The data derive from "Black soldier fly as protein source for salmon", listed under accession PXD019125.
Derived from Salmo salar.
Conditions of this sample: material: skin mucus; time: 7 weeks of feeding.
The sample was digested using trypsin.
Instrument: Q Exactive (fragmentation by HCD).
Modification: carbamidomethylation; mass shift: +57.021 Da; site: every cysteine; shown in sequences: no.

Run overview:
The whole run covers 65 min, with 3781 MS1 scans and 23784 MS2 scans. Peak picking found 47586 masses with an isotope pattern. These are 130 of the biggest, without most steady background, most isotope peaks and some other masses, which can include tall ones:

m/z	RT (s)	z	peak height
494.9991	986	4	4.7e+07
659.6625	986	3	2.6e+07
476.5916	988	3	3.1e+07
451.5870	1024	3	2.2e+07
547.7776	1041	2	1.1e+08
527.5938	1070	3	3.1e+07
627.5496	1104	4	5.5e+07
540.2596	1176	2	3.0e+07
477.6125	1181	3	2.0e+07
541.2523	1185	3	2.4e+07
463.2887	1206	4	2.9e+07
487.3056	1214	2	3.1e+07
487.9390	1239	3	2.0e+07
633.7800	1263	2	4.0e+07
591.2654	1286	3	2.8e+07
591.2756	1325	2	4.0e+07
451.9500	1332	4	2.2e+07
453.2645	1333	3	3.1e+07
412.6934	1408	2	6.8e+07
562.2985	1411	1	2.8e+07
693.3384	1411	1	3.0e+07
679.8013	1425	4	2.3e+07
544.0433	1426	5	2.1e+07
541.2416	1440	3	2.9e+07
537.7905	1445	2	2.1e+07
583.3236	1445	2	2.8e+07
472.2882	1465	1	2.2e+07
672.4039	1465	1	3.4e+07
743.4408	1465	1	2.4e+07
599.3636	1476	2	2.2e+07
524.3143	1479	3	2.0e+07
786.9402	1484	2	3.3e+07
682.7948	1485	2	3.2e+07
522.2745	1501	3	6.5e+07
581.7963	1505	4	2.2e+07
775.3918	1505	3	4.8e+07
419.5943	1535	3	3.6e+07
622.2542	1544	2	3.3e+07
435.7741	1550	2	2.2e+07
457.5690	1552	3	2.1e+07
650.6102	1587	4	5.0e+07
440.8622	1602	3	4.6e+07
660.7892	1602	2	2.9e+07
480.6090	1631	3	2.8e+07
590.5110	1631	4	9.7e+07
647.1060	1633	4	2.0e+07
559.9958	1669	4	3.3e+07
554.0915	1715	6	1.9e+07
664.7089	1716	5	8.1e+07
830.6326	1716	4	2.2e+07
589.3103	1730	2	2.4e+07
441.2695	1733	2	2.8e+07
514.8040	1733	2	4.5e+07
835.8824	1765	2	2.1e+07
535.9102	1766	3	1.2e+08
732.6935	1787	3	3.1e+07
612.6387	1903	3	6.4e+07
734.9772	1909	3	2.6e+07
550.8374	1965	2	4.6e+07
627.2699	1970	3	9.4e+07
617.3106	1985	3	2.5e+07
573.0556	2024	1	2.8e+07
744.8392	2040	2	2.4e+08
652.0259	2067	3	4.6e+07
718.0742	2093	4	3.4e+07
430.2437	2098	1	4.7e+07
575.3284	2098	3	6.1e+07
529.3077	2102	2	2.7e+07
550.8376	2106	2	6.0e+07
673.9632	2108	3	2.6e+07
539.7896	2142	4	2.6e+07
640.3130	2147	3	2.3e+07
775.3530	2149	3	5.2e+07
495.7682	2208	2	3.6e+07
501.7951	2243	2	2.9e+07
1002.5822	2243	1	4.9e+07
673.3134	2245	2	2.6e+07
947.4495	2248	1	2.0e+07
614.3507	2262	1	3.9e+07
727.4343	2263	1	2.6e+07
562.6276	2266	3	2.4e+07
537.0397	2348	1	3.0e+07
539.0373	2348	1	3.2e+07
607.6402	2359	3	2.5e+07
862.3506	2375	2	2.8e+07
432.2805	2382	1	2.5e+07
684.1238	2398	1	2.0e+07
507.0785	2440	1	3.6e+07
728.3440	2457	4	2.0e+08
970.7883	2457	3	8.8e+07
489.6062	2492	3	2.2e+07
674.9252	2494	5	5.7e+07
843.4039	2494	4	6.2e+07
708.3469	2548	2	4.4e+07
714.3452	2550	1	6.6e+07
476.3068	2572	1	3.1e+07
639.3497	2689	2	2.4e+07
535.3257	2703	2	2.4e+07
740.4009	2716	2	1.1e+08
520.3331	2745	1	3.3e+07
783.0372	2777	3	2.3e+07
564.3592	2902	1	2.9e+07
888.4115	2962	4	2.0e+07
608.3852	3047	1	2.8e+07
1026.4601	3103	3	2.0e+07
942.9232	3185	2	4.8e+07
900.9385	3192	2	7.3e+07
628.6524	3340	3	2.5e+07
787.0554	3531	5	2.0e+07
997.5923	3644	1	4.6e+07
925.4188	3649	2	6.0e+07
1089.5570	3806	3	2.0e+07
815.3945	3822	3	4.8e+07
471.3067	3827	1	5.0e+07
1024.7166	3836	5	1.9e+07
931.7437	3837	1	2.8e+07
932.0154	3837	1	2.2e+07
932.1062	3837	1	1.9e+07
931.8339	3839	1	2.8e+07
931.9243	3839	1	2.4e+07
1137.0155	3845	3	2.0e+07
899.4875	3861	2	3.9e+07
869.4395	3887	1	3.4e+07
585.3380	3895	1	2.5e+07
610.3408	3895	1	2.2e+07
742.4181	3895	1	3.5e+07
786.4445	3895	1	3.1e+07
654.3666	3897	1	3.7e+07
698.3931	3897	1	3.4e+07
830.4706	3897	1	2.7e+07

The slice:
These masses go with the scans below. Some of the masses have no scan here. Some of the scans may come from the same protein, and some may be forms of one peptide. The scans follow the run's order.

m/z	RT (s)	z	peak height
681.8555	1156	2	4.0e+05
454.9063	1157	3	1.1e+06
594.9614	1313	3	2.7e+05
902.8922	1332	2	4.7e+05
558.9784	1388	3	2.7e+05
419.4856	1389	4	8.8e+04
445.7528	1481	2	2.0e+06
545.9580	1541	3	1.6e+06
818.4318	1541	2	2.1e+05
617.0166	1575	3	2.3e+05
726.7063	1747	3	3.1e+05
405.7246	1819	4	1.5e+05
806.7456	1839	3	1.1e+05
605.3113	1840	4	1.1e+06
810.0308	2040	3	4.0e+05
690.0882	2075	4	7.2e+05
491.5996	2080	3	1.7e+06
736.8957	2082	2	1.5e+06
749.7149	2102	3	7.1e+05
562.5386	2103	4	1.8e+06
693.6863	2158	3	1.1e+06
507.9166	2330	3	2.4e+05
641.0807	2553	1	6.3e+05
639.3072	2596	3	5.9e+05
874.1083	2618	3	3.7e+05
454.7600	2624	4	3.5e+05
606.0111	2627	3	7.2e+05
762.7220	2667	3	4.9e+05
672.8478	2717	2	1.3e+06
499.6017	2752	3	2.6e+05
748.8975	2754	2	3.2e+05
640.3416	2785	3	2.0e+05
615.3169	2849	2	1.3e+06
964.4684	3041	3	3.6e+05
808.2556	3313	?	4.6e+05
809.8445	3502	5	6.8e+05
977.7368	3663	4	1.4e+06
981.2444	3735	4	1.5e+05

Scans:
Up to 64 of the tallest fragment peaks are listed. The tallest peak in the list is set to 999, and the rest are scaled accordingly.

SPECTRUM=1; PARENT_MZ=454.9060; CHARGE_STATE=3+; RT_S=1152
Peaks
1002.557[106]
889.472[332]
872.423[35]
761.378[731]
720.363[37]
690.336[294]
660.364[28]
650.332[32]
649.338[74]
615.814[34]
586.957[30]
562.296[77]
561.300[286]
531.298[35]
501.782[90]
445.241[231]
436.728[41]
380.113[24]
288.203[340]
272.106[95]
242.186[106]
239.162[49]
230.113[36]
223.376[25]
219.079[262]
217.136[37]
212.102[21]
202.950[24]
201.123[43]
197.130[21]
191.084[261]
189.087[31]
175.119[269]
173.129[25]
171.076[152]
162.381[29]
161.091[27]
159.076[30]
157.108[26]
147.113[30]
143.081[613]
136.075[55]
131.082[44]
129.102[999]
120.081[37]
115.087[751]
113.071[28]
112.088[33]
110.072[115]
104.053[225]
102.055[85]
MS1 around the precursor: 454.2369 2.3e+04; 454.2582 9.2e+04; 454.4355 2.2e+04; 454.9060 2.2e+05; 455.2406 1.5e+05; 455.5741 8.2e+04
Rank 1: AASMLKAEGSEIR - confident
Fragment matches:
175.119,y(1)
288.203,y(2)
561.300,y(5)
690.336,y(6)
761.378,y(7)
889.472,y(8)
445.241,y(8)(2+)
1002.557,y(9)
501.782,y(9)(2+)
143.081,b(2)
230.113,b(3)
157.108,y(1)-H2O
436.728,y(8)-NH3(2+)
212.102,b(3)-H2O
115.087,a(2)
131.082,int AS-CO
159.076,int AS
191.084,int SM-CO
219.079,int SM
242.186,int LK
102.055,imm. E
104.053,imm. M
112.088,imm. R-NH3

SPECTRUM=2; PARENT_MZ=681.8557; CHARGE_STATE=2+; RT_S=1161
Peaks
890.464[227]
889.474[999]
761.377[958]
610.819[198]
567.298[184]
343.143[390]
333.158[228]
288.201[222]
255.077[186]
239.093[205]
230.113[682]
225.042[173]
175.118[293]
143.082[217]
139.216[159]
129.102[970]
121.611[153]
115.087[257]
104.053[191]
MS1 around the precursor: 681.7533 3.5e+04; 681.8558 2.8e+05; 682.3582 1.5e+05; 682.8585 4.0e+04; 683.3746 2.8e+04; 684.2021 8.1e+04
Same neutral mass as scan 1, at another charge and at about the same time. Recurring here: scan 1's b(2), b(3), y(1), y(2), y(7) and y(8).
Rank 1: AASMLKAEGSEIR - confident
Fragment matches:
175.118,y(1)
288.201,y(2)
761.377,y(7)
889.474,y(8)
567.298,y(10)(2+)
610.819,y(11)(2+)
143.082,b(2)
230.113,b(3)
343.143,b(4)-H2O
115.087,a(2)
104.053,imm. M

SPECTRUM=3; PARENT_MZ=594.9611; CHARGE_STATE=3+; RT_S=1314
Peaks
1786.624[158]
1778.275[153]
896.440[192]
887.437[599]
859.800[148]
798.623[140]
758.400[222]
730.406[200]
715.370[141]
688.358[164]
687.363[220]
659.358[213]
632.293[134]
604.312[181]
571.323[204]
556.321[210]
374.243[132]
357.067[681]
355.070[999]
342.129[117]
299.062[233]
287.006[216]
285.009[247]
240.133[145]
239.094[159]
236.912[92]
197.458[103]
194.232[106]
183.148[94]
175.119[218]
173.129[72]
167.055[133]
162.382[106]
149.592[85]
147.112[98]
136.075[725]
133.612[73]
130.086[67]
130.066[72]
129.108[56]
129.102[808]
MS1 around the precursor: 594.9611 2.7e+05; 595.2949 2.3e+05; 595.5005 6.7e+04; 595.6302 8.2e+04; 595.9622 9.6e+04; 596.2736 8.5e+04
Rank 1: VRQATMAEYEETVQK - fairly confident
Fragment matches:
147.112,y(1)
374.243,y(3)
896.440,y(7)
556.321,b(5)
687.363,b(6)
758.400,b(7)
887.437,b(8)
129.102,y(1)-H2O
130.086,y(1)-NH3
715.370,y(6)-H2O
730.406,a(7)
136.075,imm. Y

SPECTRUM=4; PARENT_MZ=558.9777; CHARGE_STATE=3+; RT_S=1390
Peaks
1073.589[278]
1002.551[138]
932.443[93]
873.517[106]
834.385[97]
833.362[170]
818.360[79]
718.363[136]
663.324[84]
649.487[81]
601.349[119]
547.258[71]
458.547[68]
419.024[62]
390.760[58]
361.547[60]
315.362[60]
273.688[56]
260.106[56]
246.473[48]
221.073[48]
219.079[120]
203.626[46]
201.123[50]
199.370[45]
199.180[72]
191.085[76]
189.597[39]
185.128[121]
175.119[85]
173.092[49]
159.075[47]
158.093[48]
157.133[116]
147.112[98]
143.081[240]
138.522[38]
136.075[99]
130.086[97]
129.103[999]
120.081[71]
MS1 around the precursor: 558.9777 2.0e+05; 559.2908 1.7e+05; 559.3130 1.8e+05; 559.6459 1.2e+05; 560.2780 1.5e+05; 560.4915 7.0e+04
Compared with scan 1, the neutral mass is about 312.22 Da heavier. Shared peaks include that scan's b(2). Moved by the same mass, divided by the ion's charge: that scan's y(5) to 873.517 (y(8) here), y(6) to 1002.551 (y(9) here), y(7) to 1073.589 (y(10) here), y(8)(2+) to 601.349 (y(11)(2+) here).
Rank 1: AASMLKAEGSEIRLAK - fairly confident
Fragment matches:
147.112,y(1)
873.517,y(8)
1002.551,y(9)
1073.589,y(10)
601.349,y(11)(2+)
143.081,b(2)
129.103,y(1)-H2O
130.086,y(1)-NH3
201.123,y(2)-NH3

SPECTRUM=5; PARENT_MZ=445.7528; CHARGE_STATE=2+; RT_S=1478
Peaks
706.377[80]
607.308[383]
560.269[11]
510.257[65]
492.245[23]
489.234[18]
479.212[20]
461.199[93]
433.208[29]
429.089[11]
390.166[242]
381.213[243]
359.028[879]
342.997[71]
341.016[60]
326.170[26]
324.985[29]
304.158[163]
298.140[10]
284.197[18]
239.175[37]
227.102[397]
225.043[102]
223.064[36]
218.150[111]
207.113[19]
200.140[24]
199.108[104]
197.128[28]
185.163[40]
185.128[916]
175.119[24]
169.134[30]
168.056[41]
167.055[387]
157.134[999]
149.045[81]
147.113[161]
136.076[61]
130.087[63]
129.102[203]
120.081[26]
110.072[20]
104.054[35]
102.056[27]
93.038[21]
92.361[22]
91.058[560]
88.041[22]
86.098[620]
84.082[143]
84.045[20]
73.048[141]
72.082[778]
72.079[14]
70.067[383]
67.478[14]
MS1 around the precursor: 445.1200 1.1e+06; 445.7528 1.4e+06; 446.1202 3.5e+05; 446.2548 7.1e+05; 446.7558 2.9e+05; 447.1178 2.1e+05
Rank 1: ALVPEYAK - confident
Fragment matches:
147.113,y(1)
218.150,y(2)
381.213,y(3)
510.257,y(4)
607.308,y(5)
304.158,y(5)(2+)
706.377,y(6)
185.128,b(2)
284.197,b(3)
129.102,y(1)-H2O
130.087,y(1)-NH3
200.140,y(2)-H2O
492.245,y(4)-H2O
157.134,a(2)
169.134,int VP-CO
197.128,int VP
199.108,int PE-CO
227.102,int PE
326.170,int VPE
390.166,int PEY
489.234,int VPEY
70.067,imm. P
72.082,imm. V
84.045,imm. E-H2O
84.082,imm. K-NH3
86.098,imm. L/I
102.056,imm. E
136.076,imm. Y

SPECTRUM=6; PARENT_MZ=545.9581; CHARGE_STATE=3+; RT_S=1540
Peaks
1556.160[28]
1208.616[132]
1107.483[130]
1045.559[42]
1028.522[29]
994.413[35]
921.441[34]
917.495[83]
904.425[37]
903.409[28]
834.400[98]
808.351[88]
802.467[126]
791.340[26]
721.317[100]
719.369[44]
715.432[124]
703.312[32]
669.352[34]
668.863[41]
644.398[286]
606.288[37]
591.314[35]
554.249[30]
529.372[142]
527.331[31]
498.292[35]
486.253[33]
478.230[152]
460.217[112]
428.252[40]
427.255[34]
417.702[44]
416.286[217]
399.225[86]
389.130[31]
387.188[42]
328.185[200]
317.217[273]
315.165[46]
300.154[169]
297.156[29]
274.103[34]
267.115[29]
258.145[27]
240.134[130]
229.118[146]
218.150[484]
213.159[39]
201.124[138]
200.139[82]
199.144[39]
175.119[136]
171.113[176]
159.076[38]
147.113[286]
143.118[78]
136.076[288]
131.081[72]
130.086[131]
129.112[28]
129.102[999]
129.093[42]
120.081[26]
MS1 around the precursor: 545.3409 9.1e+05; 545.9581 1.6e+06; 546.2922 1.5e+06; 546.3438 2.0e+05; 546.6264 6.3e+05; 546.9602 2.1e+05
Rank 1: LGEKYQDSADIVVAK - confident
Fragment matches:
147.113,y(1)
218.150,y(2)
317.217,y(3)
416.286,y(4)
529.372,y(5)
644.398,y(6)
715.432,y(7)
802.467,y(8)
917.495,y(9)
1045.559,y(10)
1208.616,y(11)
668.863,y(12)(2+)
171.113,b(2)
300.154,b(3)
428.252,b(4)
591.314,b(5)
719.369,b(6)
834.400,b(7)
417.702,b(7)(2+)
921.441,b(8)
1107.483,b(10)
554.249,b(10)(2+)
129.102,y(1)-H2O
130.086,y(1)-NH3
200.139,y(2)-H2O
201.124,y(2)-NH3
1028.522,y(10)-NH3
903.409,b(8)-H2O
143.118,a(2)
131.081,int SA-CO
159.076,int SA
199.144,int VV
213.159,int IV
229.118,int DI
240.134,int EK-H2O
258.145,int EK
274.103,int DSA
297.156,int GEK-H2O
315.165,int GEK
328.185,int DIV
387.188,int SADI
389.130,int DSAD
399.225,int ADIV
427.255,int DIVV
478.230,int GEKY
136.076,imm. Y

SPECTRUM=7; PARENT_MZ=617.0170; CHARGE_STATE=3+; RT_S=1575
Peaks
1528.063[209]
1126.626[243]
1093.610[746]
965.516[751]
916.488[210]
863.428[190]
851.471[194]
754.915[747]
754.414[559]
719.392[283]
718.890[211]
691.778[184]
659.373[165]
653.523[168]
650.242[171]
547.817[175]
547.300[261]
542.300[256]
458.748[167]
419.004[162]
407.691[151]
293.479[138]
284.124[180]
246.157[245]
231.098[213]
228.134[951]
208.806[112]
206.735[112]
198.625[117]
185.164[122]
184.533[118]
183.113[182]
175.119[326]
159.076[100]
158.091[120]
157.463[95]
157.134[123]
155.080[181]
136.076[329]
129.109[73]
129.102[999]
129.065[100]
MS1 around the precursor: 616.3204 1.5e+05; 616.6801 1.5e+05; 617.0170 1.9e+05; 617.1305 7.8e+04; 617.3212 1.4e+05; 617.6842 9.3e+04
Rank 1: GAVLATELKNNSYKLAR picked at isotope +1 - confident
Fragment matches:
175.119,y(1)
246.157,y(2)
851.471,y(7)
965.516,y(8)
1093.610,y(9)
718.890,y(12)(2+)
754.414,y(13)(2+)
129.065,b(2)
228.134,b(3)
158.091,y(1)-NH3
659.373,y(11)-H2O(2+)
231.098,int TE
136.076,imm. Y
719.392,y(12)(2+) isotope
754.915,y(13)(2+) isotope

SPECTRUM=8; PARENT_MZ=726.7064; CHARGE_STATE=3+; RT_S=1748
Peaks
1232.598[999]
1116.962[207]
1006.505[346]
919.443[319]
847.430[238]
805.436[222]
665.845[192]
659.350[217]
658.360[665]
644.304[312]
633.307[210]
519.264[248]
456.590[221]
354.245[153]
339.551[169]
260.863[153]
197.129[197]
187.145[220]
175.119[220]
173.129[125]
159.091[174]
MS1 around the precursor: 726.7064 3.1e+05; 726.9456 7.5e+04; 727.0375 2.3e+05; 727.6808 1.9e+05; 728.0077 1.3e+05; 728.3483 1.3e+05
Rank 1: ITVNPGHQVPESNFGNNVVR - fairly confident
Fragment matches:
175.119,y(1)
658.360,y(6)
805.436,y(7)
1006.505,y(9)
1232.598,y(11)
847.430,b(8)
197.129,b(2)-H2O
187.145,a(2)
519.264,int PGHQV

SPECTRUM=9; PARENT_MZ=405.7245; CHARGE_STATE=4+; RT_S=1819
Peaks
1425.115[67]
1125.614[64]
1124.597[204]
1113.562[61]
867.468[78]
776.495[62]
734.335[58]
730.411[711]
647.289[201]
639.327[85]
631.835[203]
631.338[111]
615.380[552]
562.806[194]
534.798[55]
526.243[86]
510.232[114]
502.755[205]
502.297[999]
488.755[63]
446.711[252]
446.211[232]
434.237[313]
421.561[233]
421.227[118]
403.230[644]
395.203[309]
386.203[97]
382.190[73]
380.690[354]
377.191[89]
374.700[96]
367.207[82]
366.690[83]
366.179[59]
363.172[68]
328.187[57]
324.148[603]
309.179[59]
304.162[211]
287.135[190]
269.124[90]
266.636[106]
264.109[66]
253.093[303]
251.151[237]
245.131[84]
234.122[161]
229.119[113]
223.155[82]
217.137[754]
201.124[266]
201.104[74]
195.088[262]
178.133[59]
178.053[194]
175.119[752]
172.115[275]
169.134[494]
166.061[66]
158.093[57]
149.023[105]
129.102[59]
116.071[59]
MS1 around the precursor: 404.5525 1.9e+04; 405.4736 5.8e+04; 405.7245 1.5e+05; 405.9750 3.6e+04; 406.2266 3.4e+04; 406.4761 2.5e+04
Rank 1: LMLHGSIHDIVVER picked at isotope +1 - confident
Fragment matches:
175.119,y(1)
304.162,y(2)
403.230,y(3)
502.297,y(4)
615.380,y(5)
730.411,y(6)
867.468,y(7)
434.237,y(7)(2+)
1124.597,y(10)
562.806,y(10)(2+)
631.338,y(11)(2+)
421.227,y(11)(3+)
245.131,b(2)
639.327,b(6)
502.755,b(9)(2+)
158.093,y(1)-NH3
287.135,y(2)-NH3
386.203,y(3)-NH3
217.137,a(2)
195.088,int HG
201.124,int SI
223.155,int LH-CO
229.119,int DI
251.151,int LH
253.093,int HD
328.187,int DIV
366.179,int IHD
382.190,int MLH
395.203,int LHGS
421.561,y(11)(3+) isotope
631.835,y(11)(2+) isotope

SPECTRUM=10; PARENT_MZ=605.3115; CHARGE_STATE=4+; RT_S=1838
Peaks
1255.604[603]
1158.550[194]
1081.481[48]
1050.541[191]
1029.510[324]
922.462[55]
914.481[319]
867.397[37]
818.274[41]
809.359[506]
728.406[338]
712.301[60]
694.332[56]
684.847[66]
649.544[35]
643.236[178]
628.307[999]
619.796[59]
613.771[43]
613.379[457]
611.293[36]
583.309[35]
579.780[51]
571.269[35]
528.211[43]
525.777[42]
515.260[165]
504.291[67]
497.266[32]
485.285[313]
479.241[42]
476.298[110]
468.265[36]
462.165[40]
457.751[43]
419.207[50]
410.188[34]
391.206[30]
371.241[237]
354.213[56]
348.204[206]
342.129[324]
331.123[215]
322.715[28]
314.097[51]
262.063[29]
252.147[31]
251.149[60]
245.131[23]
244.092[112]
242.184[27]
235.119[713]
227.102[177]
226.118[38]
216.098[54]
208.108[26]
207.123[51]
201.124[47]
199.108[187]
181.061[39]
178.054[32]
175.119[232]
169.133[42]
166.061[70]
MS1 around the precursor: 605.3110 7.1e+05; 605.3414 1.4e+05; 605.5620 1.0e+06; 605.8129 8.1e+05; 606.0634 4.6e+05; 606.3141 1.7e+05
Rank 1: LKPHLMSQDIPEDWDKNPVR - confident
Fragment matches:
175.119,y(1)
371.241,y(3)
485.285,y(4)
613.379,y(5)
728.406,y(6)
914.481,y(7)
457.751,y(7)(2+)
1029.510,y(8)
515.260,y(8)(2+)
1158.550,y(9)
579.780,y(9)(2+)
1255.604,y(10)
628.307,y(10)(2+)
419.207,y(10)(3+)
684.847,y(11)(2+)
242.184,b(2)
476.298,b(4)
468.265,b(8)(2+)
1050.541,b(9)
525.777,b(9)(2+)
354.213,y(3)-NH3
571.269,y(9)-NH3(2+)
619.796,y(10)-NH3(2+)
199.108,int PE-CO
207.123,int PH-CO
216.098,int SQ
227.102,int PE
235.119,int PH
244.092,int QD
245.131,int LM
251.149,int HL
331.123,int SQD
342.129,int PED
348.204,int PHL
462.165,int MSQD
479.241,int PHLM
528.211,int PEDW
643.236,int PEDWD
694.332,int PHLMSQ

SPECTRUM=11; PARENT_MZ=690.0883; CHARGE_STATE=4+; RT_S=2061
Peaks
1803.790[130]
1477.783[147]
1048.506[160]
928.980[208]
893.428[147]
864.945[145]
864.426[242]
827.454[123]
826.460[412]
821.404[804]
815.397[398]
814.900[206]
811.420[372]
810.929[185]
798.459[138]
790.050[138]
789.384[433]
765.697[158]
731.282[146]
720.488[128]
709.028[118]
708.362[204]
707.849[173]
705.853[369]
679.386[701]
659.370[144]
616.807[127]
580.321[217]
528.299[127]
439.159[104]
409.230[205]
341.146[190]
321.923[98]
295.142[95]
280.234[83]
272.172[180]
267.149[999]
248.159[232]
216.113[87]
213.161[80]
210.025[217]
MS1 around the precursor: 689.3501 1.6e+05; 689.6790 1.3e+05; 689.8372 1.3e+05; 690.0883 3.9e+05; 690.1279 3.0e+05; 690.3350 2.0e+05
Rank 1: FFPAGDEHKVVDYNGERTLEGFTK picked at isotope +1 - tentative
Fragment matches:
248.159,y(2)
707.849,y(12)(2+)
814.900,y(14)(2+)
864.426,y(15)(2+)
821.404,y(22)(3+)
295.142,b(2)
267.149,a(2)
341.146,int PAGD
439.159,int GDEH
815.397,y(14)(2+) isotope

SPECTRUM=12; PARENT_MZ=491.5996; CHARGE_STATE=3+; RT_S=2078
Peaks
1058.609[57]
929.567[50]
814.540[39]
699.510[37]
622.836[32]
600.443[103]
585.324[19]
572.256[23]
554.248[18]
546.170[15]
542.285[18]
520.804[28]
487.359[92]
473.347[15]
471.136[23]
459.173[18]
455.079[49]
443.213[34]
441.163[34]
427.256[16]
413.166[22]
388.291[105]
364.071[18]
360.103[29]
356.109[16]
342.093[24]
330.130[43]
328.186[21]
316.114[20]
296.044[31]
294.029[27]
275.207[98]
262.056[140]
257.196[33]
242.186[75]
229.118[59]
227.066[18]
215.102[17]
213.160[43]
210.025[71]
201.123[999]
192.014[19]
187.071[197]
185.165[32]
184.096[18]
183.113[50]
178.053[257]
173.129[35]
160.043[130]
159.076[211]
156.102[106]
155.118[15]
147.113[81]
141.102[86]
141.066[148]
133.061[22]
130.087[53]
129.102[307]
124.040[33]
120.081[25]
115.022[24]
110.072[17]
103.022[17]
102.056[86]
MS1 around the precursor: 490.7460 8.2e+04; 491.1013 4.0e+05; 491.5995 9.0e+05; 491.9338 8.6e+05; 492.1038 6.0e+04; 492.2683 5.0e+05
Rank 1: DIGEEDDVLVLKK - confident
Fragment matches:
147.113,y(1)
275.207,y(2)
388.291,y(3)
487.359,y(4)
600.443,y(5)
699.510,y(6)
814.540,y(7)
929.567,y(8)
1058.609,y(9)
622.836,y(11)(2+)
229.118,b(2)
129.102,y(1)-H2O
130.087,y(1)-NH3
257.196,y(2)-H2O
520.804,y(9)-H2O(2+)
585.324,y(10)-H2O(2+)
201.123,a(2)
159.076,int GE-CO
185.165,int VL-CO
187.071,int GE
213.160,int VL
215.102,int DV
242.186,int LK
316.114,int GEE
328.186,int DVL
330.130,int DDV
342.093,int EDD-H2O
360.103,int EDD
427.256,int DVLV
443.213,int DDVL
459.173,int EDDV
102.056,imm. E

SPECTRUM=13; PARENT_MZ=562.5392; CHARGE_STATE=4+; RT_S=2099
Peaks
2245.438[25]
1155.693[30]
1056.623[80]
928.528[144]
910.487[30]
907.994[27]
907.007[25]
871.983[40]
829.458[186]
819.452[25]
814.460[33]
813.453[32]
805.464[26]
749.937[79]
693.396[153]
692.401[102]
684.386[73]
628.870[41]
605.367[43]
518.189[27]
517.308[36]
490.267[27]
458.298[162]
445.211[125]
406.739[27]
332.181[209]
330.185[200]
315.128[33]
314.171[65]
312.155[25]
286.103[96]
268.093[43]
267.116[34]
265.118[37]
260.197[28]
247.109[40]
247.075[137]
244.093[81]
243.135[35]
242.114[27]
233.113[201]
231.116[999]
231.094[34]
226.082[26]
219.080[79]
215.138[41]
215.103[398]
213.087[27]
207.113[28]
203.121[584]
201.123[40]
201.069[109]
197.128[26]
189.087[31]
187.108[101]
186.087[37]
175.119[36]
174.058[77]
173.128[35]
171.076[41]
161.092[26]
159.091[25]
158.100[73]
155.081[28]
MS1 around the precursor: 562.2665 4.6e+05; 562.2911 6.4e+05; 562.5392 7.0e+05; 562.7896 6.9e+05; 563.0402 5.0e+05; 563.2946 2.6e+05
Rank 1: MDSTANEIETVKVHSFPTLK - confident
Fragment matches:
260.197,y(2)
458.298,y(4)
605.367,y(5)
692.401,y(6)
829.458,y(7)
928.528,y(8)
1056.623,y(9)
1155.693,y(10)
628.870,y(11)(2+)
693.396,y(12)(2+)
749.937,y(13)(2+)
814.460,y(14)(2+)
907.007,y(16)(2+)
247.075,b(2)
684.386,y(12)-H2O(2+)
219.080,a(2)
315.128,int ANE

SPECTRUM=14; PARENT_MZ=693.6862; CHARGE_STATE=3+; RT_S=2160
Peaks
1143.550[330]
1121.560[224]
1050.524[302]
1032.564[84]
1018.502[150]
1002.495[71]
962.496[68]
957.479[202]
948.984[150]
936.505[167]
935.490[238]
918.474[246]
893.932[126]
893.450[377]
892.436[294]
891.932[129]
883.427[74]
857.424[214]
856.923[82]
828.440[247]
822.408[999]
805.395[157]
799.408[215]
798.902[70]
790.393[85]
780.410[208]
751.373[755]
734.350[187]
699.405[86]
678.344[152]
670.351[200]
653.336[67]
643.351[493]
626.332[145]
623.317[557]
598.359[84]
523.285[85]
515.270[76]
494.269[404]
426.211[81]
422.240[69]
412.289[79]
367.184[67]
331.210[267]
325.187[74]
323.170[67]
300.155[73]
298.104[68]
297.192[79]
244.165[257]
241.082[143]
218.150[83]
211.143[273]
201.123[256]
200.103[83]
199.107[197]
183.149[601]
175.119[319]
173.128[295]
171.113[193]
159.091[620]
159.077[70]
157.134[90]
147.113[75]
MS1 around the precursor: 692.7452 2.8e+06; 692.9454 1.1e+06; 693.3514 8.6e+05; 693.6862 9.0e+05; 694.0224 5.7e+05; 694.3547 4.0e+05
Rank 1: LAKVDATEEADLAQEYGVR picked at isotope +1 - confident
Fragment matches:
175.119,y(1)
331.210,y(3)
494.269,y(4)
623.317,y(5)
751.373,y(6)
822.408,y(7)
935.490,y(8)
1050.524,y(9)
1121.560,y(10)
883.427,y(16)(2+)
412.289,b(4)
598.359,b(6)
699.405,b(7)
828.440,b(8)
957.479,b(9)
1143.550,b(11)
734.350,y(6)-NH3
367.184,y(6)-H2O(2+)
805.395,y(7)-NH3
918.474,y(8)-NH3
893.932,b(17)-H2O(2+)
157.134,a(2)
200.103,int AQ
300.155,int ADL

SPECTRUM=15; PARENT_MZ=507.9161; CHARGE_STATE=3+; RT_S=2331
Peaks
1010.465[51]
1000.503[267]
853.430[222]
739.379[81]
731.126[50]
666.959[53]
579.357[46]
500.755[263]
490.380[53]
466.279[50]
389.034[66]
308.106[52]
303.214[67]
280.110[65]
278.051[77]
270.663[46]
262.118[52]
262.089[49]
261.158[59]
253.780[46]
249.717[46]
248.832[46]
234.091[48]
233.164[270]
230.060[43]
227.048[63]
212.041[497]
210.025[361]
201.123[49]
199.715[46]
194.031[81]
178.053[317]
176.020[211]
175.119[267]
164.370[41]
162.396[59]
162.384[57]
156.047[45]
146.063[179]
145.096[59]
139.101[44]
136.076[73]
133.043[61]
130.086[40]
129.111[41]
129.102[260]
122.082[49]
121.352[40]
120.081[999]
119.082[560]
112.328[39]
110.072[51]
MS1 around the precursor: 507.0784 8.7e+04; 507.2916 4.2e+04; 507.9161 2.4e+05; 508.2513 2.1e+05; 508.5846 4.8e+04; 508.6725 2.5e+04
Rank 1: TCFLFNCLYKR - confident
Fragment matches:
175.119,y(1)
303.214,y(2)
466.279,y(3)
579.357,y(4)
739.379,y(5)
853.430,y(6)
1000.503,y(7)
500.755,y(7)(2+)
262.089,b(2)
234.091,a(2)
120.081,imm. F
133.043,imm. C(cam)
136.076,imm. Y

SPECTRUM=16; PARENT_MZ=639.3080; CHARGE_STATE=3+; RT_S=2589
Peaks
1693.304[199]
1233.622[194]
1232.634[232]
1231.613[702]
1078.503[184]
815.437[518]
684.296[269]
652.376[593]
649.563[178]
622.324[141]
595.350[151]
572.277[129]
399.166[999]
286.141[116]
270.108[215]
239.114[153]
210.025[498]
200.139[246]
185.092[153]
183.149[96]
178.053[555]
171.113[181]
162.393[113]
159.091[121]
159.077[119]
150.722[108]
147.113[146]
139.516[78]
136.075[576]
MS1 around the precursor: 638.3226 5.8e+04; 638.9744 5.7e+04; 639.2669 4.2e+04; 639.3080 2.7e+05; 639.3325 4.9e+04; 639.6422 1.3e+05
Rank 1: IGDPWDPSTMYGPLHTK picked at isotope +1 - fairly confident
Fragment matches:
147.113,y(1)
595.350,y(5)
652.376,y(6)
815.437,y(7)
1231.613,y(11)
171.113,b(2)
286.141,b(3)
684.296,b(6)
185.092,int PS
239.114,int HT
270.108,int GDP
399.166,int DPW
136.075,imm. Y
159.091,imm. W

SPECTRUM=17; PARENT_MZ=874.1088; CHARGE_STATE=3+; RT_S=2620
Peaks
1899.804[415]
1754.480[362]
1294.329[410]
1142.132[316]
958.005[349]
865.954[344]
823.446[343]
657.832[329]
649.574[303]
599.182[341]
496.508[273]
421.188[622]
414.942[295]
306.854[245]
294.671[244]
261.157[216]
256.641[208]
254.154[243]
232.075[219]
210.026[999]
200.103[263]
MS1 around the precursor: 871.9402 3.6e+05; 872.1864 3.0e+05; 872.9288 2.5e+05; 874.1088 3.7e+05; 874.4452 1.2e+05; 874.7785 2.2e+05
Rank 1: QAVDQYLAAIEQAKQQGGTVVCGGK picked at isotope +1 - tentative
Fragment matches:
261.157,y(3)
421.188,y(4)
865.954,y(17)(2+)
958.005,y(19)(2+)
200.103,b(2)

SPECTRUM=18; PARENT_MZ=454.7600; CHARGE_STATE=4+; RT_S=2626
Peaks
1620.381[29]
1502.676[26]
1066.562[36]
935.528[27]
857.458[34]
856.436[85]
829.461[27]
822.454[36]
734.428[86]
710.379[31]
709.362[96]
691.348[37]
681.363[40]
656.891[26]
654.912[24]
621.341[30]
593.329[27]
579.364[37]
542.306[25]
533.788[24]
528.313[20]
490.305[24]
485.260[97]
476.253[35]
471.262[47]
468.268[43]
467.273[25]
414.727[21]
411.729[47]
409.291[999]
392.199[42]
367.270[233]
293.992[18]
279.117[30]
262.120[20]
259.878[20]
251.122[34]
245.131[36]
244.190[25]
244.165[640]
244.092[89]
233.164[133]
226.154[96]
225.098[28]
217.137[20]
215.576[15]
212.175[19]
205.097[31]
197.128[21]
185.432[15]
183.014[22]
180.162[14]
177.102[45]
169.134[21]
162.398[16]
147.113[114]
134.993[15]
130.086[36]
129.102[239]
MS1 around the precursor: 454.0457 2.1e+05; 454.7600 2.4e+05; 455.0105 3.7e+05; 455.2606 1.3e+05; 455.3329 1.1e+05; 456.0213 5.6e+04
Rank 1: IFGGEIKSHILMFVPK - fairly confident
Fragment matches:
147.113,y(1)
244.165,y(2)
490.305,y(4)
621.341,y(5)
734.428,y(6)
656.891,y(11)(2+)
485.260,b(9)(2+)
129.102,y(1)-H2O
130.086,y(1)-NH3
226.154,y(2)-H2O
476.253,b(9)-H2O(2+)
233.164,a(2)
244.092,int GGE
262.120,int FGG
392.199,int LMF

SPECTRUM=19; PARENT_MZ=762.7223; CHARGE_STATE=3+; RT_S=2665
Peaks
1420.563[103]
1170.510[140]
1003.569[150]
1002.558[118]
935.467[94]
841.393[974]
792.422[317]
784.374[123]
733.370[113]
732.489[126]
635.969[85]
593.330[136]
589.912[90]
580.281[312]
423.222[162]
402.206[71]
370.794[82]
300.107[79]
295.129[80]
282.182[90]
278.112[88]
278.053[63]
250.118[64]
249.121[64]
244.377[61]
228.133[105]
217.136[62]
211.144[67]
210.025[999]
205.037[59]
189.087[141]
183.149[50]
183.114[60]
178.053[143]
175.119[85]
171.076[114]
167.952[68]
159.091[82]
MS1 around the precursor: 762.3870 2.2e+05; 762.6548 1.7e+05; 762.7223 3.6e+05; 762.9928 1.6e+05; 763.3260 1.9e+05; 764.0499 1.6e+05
Rank 1: STCTINYSKDLPLAQGIKFE picked at isotope +1 - fairly confident
Fragment matches:
295.129,y(2)
423.222,y(3)
593.330,y(5)
792.422,y(7)
1002.558,y(9)
189.087,b(2)
1170.510,b(10)
171.076,b(2)-H2O
282.182,int PLA
1003.569,y(9) isotope

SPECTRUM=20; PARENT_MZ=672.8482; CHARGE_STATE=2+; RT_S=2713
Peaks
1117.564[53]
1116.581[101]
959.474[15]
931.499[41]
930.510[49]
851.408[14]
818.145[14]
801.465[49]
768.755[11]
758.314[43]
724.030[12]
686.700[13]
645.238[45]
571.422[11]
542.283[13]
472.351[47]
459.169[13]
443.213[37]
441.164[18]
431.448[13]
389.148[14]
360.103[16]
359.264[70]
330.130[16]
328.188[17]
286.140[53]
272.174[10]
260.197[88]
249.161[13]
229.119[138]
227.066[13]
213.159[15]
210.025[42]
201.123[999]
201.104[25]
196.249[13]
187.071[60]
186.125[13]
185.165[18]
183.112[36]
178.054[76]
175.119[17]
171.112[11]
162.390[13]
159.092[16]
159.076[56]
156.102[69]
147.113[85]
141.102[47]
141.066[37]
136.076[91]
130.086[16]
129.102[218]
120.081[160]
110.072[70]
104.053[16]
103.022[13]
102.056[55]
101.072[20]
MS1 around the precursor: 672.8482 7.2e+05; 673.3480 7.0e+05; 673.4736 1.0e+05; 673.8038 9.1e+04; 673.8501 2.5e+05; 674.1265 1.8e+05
Relative to scan 12, this peptide measures about 128.10 Da lighter. Shared peaks include that scan's b(2) and y(1). Shifted by that mass: scan 12's y(3) to 260.197 (y(2) here), y(4) to 359.264 (y(3) here), y(5) to 472.351 (y(4) here), y(6) to 571.422 (y(5) here), y(8) to 801.465 (y(7) here).
Rank 1: DIGEEDDVLVLK - confident
Fragment matches:
147.113,y(1)
260.197,y(2)
359.264,y(3)
472.351,y(4)
571.422,y(5)
801.465,y(7)
930.510,y(8)
1116.581,y(10)
229.119,b(2)
286.140,b(3)
129.102,y(1)-H2O
130.086,y(1)-NH3
201.123,a(2)
159.076,int GE-CO
171.112,int IG
185.165,int VL-CO
187.071,int GE
213.159,int VL
328.188,int DVL
330.130,int DDV
360.103,int EDD
443.213,int DDVL
459.169,int EDDV
102.056,imm. E

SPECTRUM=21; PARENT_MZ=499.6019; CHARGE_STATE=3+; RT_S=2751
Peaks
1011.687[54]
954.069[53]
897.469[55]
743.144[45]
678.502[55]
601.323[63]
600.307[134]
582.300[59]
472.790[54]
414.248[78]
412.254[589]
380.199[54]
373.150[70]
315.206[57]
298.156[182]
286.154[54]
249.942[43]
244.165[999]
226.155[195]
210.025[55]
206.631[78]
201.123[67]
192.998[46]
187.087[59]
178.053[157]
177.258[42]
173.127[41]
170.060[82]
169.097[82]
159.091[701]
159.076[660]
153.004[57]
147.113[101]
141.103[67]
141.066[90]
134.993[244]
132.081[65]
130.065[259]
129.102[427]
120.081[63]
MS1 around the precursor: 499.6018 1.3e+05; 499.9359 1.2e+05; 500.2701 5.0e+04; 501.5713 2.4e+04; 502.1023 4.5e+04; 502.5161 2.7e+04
Rank 1: DAWKVWADIPAPK - confident
Fragment matches:
147.113,y(1)
244.165,y(2)
315.206,y(3)
412.254,y(4)
206.631,y(4)(2+)
897.469,y(8)
373.150,b(3)
600.307,b(5)
129.102,y(1)-H2O
226.155,y(2)-H2O
582.300,b(5)-H2O
159.076,a(2)
141.103,int PA-CO
169.097,int PA
286.154,int VW
414.248,int WKV
159.091,imm. W

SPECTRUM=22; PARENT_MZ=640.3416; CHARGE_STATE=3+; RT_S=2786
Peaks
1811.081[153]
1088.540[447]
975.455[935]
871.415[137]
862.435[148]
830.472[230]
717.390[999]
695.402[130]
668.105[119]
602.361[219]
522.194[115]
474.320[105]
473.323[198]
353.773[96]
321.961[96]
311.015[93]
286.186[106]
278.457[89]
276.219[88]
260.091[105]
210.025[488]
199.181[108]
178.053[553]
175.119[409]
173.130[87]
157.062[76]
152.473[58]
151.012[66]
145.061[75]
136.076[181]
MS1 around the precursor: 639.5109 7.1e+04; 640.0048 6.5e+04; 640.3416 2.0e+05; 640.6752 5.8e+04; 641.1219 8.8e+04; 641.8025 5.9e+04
Rank 1: SGDTVRLMDLLDEGLKR picked at isotope +1 - confident
Fragment matches:
175.119,y(1)
473.323,y(4)
602.361,y(5)
717.390,y(6)
830.472,y(7)
145.061,b(2)
260.091,b(3)
975.455,b(9)
1088.540,b(10)
286.186,y(2)-NH3

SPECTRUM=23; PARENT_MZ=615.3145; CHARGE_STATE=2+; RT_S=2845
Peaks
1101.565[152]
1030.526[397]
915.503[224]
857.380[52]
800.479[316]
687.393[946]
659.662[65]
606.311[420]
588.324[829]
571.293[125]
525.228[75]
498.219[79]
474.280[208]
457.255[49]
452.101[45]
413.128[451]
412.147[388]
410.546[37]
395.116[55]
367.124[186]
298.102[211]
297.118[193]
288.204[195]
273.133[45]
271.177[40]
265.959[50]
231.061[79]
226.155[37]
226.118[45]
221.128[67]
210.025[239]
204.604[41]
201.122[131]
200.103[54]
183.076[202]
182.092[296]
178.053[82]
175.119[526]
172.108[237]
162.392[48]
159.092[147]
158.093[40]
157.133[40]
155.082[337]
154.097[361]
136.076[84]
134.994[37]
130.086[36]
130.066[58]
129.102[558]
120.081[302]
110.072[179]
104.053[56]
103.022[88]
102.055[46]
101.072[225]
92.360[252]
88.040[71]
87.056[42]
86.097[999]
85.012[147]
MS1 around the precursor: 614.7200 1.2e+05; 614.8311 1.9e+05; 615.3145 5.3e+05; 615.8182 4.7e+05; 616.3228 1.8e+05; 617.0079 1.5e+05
Rank 1: QADDIVNWLR - confident
Fragment matches:
175.119,y(1)
288.204,y(2)
474.280,y(3)
588.324,y(4)
687.393,y(5)
800.479,y(6)
915.503,y(7)
1030.526,y(8)
1101.565,y(9)
200.103,b(2)
158.093,y(1)-NH3
271.177,y(2)-NH3
457.255,y(3)-NH3
571.293,y(4)-NH3
182.092,b(2)-H2O
183.076,b(2)-NH3
297.118,b(3)-H2O
298.102,b(3)-NH3
412.147,b(4)-H2O
413.128,b(4)-NH3
525.228,b(5)-H2O
101.072,a(1)
172.108,a(2)
606.311,prec-H2O(2+)
231.061,int DD
86.097,imm. L/I
87.056,imm. N
88.040,imm. D
159.092,imm. W

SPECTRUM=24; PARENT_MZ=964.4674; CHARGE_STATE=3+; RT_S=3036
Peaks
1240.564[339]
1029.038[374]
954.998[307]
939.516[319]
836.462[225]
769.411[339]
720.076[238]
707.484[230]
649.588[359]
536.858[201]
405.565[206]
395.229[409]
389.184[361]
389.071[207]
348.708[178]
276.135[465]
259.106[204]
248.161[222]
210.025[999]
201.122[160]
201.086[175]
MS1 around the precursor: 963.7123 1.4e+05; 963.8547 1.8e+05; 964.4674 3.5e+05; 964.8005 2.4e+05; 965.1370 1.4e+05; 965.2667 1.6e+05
Rank 1: FQTEEEAFAWNNEVKQGLSSSIFTK picked at isotope +1 - fairly confident
Fragment matches:
248.161,y(2)
395.229,y(3)
769.411,y(7)
939.516,y(9)
954.998,y(17)(2+)
276.135,b(2)
259.106,b(2)-NH3

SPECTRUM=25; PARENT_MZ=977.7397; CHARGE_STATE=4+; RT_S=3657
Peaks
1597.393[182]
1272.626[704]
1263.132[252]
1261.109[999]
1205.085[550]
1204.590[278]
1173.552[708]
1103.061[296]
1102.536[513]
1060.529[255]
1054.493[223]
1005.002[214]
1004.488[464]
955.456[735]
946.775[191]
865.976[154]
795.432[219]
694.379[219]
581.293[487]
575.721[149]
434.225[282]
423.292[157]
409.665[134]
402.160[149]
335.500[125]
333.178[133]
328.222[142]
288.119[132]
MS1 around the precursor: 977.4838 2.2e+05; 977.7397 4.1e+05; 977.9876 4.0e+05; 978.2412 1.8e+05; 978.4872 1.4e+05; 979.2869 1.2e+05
Rank 1: LITLEDEMTKYRPESEAITADNIVAFCTLFTEGK picked at isotope +2 - fairly confident
Fragment matches:
333.178,y(3)
434.225,y(4)
581.293,y(5)
694.379,y(6)
795.432,y(7)
955.456,y(8)
1102.536,y(9)
1173.552,y(10)
1272.626,y(11)
328.222,b(3)
1060.529,b(18)(2+)
1261.109,b(22)(2+)
423.292,b(4)-H2O
288.119,int SEA
402.160,int TADN

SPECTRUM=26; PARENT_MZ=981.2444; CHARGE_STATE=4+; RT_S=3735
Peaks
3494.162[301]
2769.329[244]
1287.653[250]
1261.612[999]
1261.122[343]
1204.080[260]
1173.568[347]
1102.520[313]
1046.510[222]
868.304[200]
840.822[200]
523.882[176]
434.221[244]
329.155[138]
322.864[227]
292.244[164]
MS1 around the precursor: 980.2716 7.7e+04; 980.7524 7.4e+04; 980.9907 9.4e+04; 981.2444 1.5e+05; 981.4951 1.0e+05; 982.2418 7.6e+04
Rank 1: LITLEDEMTKYRPESEAITADNIIAFCTLFTEGK picked at isotope +2 - tentative
Fragment matches:
434.221,y(4)
1102.520,y(9)
1173.568,y(10)
1046.510,b(9)
1204.080,b(21)(2+)
1261.122,b(22)(2+)
1261.612,b(22)(2+) isotope

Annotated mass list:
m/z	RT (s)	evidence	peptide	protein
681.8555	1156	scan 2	AASMLKAEGSEIR	p4hb
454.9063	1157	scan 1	AASMLKAEGSEIR	p4hb
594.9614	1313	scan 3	VRQATMAEYEETVQK	AL7A1
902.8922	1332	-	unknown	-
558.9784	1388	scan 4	AASMLKAEGSEIRLAK	p4hb
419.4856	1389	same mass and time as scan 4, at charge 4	AASMLKAEGSEIRLAK	p4hb
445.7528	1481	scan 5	ALVPEYAK	p4hb
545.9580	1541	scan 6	LGEKYQDSADIVVAK	p4hb
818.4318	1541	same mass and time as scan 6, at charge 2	LGEKYQDSADIVVAK	p4hb
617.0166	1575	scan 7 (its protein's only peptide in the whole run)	GAVLATELKNNSYKLAR picked at isotope +1	Eukaryotic translation initiation factor 3 subunit D (A0ABM3EYQ3) (rests on one peptide)
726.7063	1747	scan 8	ITVNPGHQVPESNFGNNVVR	Lysyl oxidase homolog (A0A1S3PL84)
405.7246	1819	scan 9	LMLHGSIHDIVVER picked at isotope +1	AL7A1
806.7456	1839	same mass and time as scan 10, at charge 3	LKPHLMSQDIPEDWDKNPVR	p4hb
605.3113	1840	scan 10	LKPHLMSQDIPEDWDKNPVR	p4hb
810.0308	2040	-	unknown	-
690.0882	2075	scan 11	FFPAGDEHKVVDYNGERTLEGFTK picked at isotope +1 (uncertain)	p4hb, if the peptide is right
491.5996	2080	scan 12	DIGEEDDVLVLKK	p4hb
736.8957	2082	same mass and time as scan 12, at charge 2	DIGEEDDVLVLKK	p4hb
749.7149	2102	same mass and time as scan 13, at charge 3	MDSTANEIETVKVHSFPTLK	p4hb
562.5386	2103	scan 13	MDSTANEIETVKVHSFPTLK	p4hb
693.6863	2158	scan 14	LAKVDATEEADLAQEYGVR picked at isotope +1	p4hb
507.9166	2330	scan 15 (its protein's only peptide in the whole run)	TCFLFNCLYKR	Kunitz-type protease inhibitor 1 isoform X1 (A0A1S3M8Q2) (rests on one peptide)
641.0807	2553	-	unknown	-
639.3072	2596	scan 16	IGDPWDPSTMYGPLHTK picked at isotope +1	AL7A1
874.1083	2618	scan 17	QAVDQYLAAIEQAKQQGGTVVCGGK picked at isotope +1 (uncertain)	AL7A1, if the peptide is right
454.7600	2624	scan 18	IFGGEIKSHILMFVPK	p4hb
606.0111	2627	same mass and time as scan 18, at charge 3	IFGGEIKSHILMFVPK	p4hb
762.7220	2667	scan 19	STCTINYSKDLPLAQGIKFE picked at isotope +1	AL7A1
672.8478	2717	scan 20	DIGEEDDVLVLK	p4hb
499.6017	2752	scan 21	DAWKVWADIPAPK	AL7A1
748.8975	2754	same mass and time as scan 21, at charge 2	DAWKVWADIPAPK	AL7A1
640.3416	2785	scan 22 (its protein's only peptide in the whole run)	SGDTVRLMDLLDEGLKR picked at isotope +1	Arginine--tRNA ligase, cytoplasmic (A0A1S3LSA1) (rests on one peptide)
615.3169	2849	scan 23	QADDIVNWLR	a variant or close relative of p4hb
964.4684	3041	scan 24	FQTEEEAFAWNNEVKQGLSSSIFTK picked at isotope +1	AL7A1
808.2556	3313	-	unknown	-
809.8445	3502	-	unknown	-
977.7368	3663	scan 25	LITLEDEMTKYRPESEAITADNIVAFCTLFTEGK picked at isotope +2	a variant or close relative of p4hb
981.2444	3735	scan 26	LITLEDEMTKYRPESEAITADNIIAFCTLFTEGK picked at isotope +2 (uncertain)	p4hb, if the peptide is right

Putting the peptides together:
- Scans 1, 2, 4, 5, 6, 10, 12, 13, 14, 18, 20, 23 and 25: 12 peptides of Protein disulfide-isomerase (p4hb, A0A1S3PX04) or of its close relatives. Scans 11 and 26 may belong here too.
- Scans 3, 9, 16, 19, 21 and 24: 6 peptides of Alpha-aminoadipic semialdehyde dehydrogenase (AL7A1, B5X0S9). These scans cover residues 81-95, 98-110, 337-350, 360-376, 439-463 and 521-540 of its 540 residues. Scan 17 may belong here too.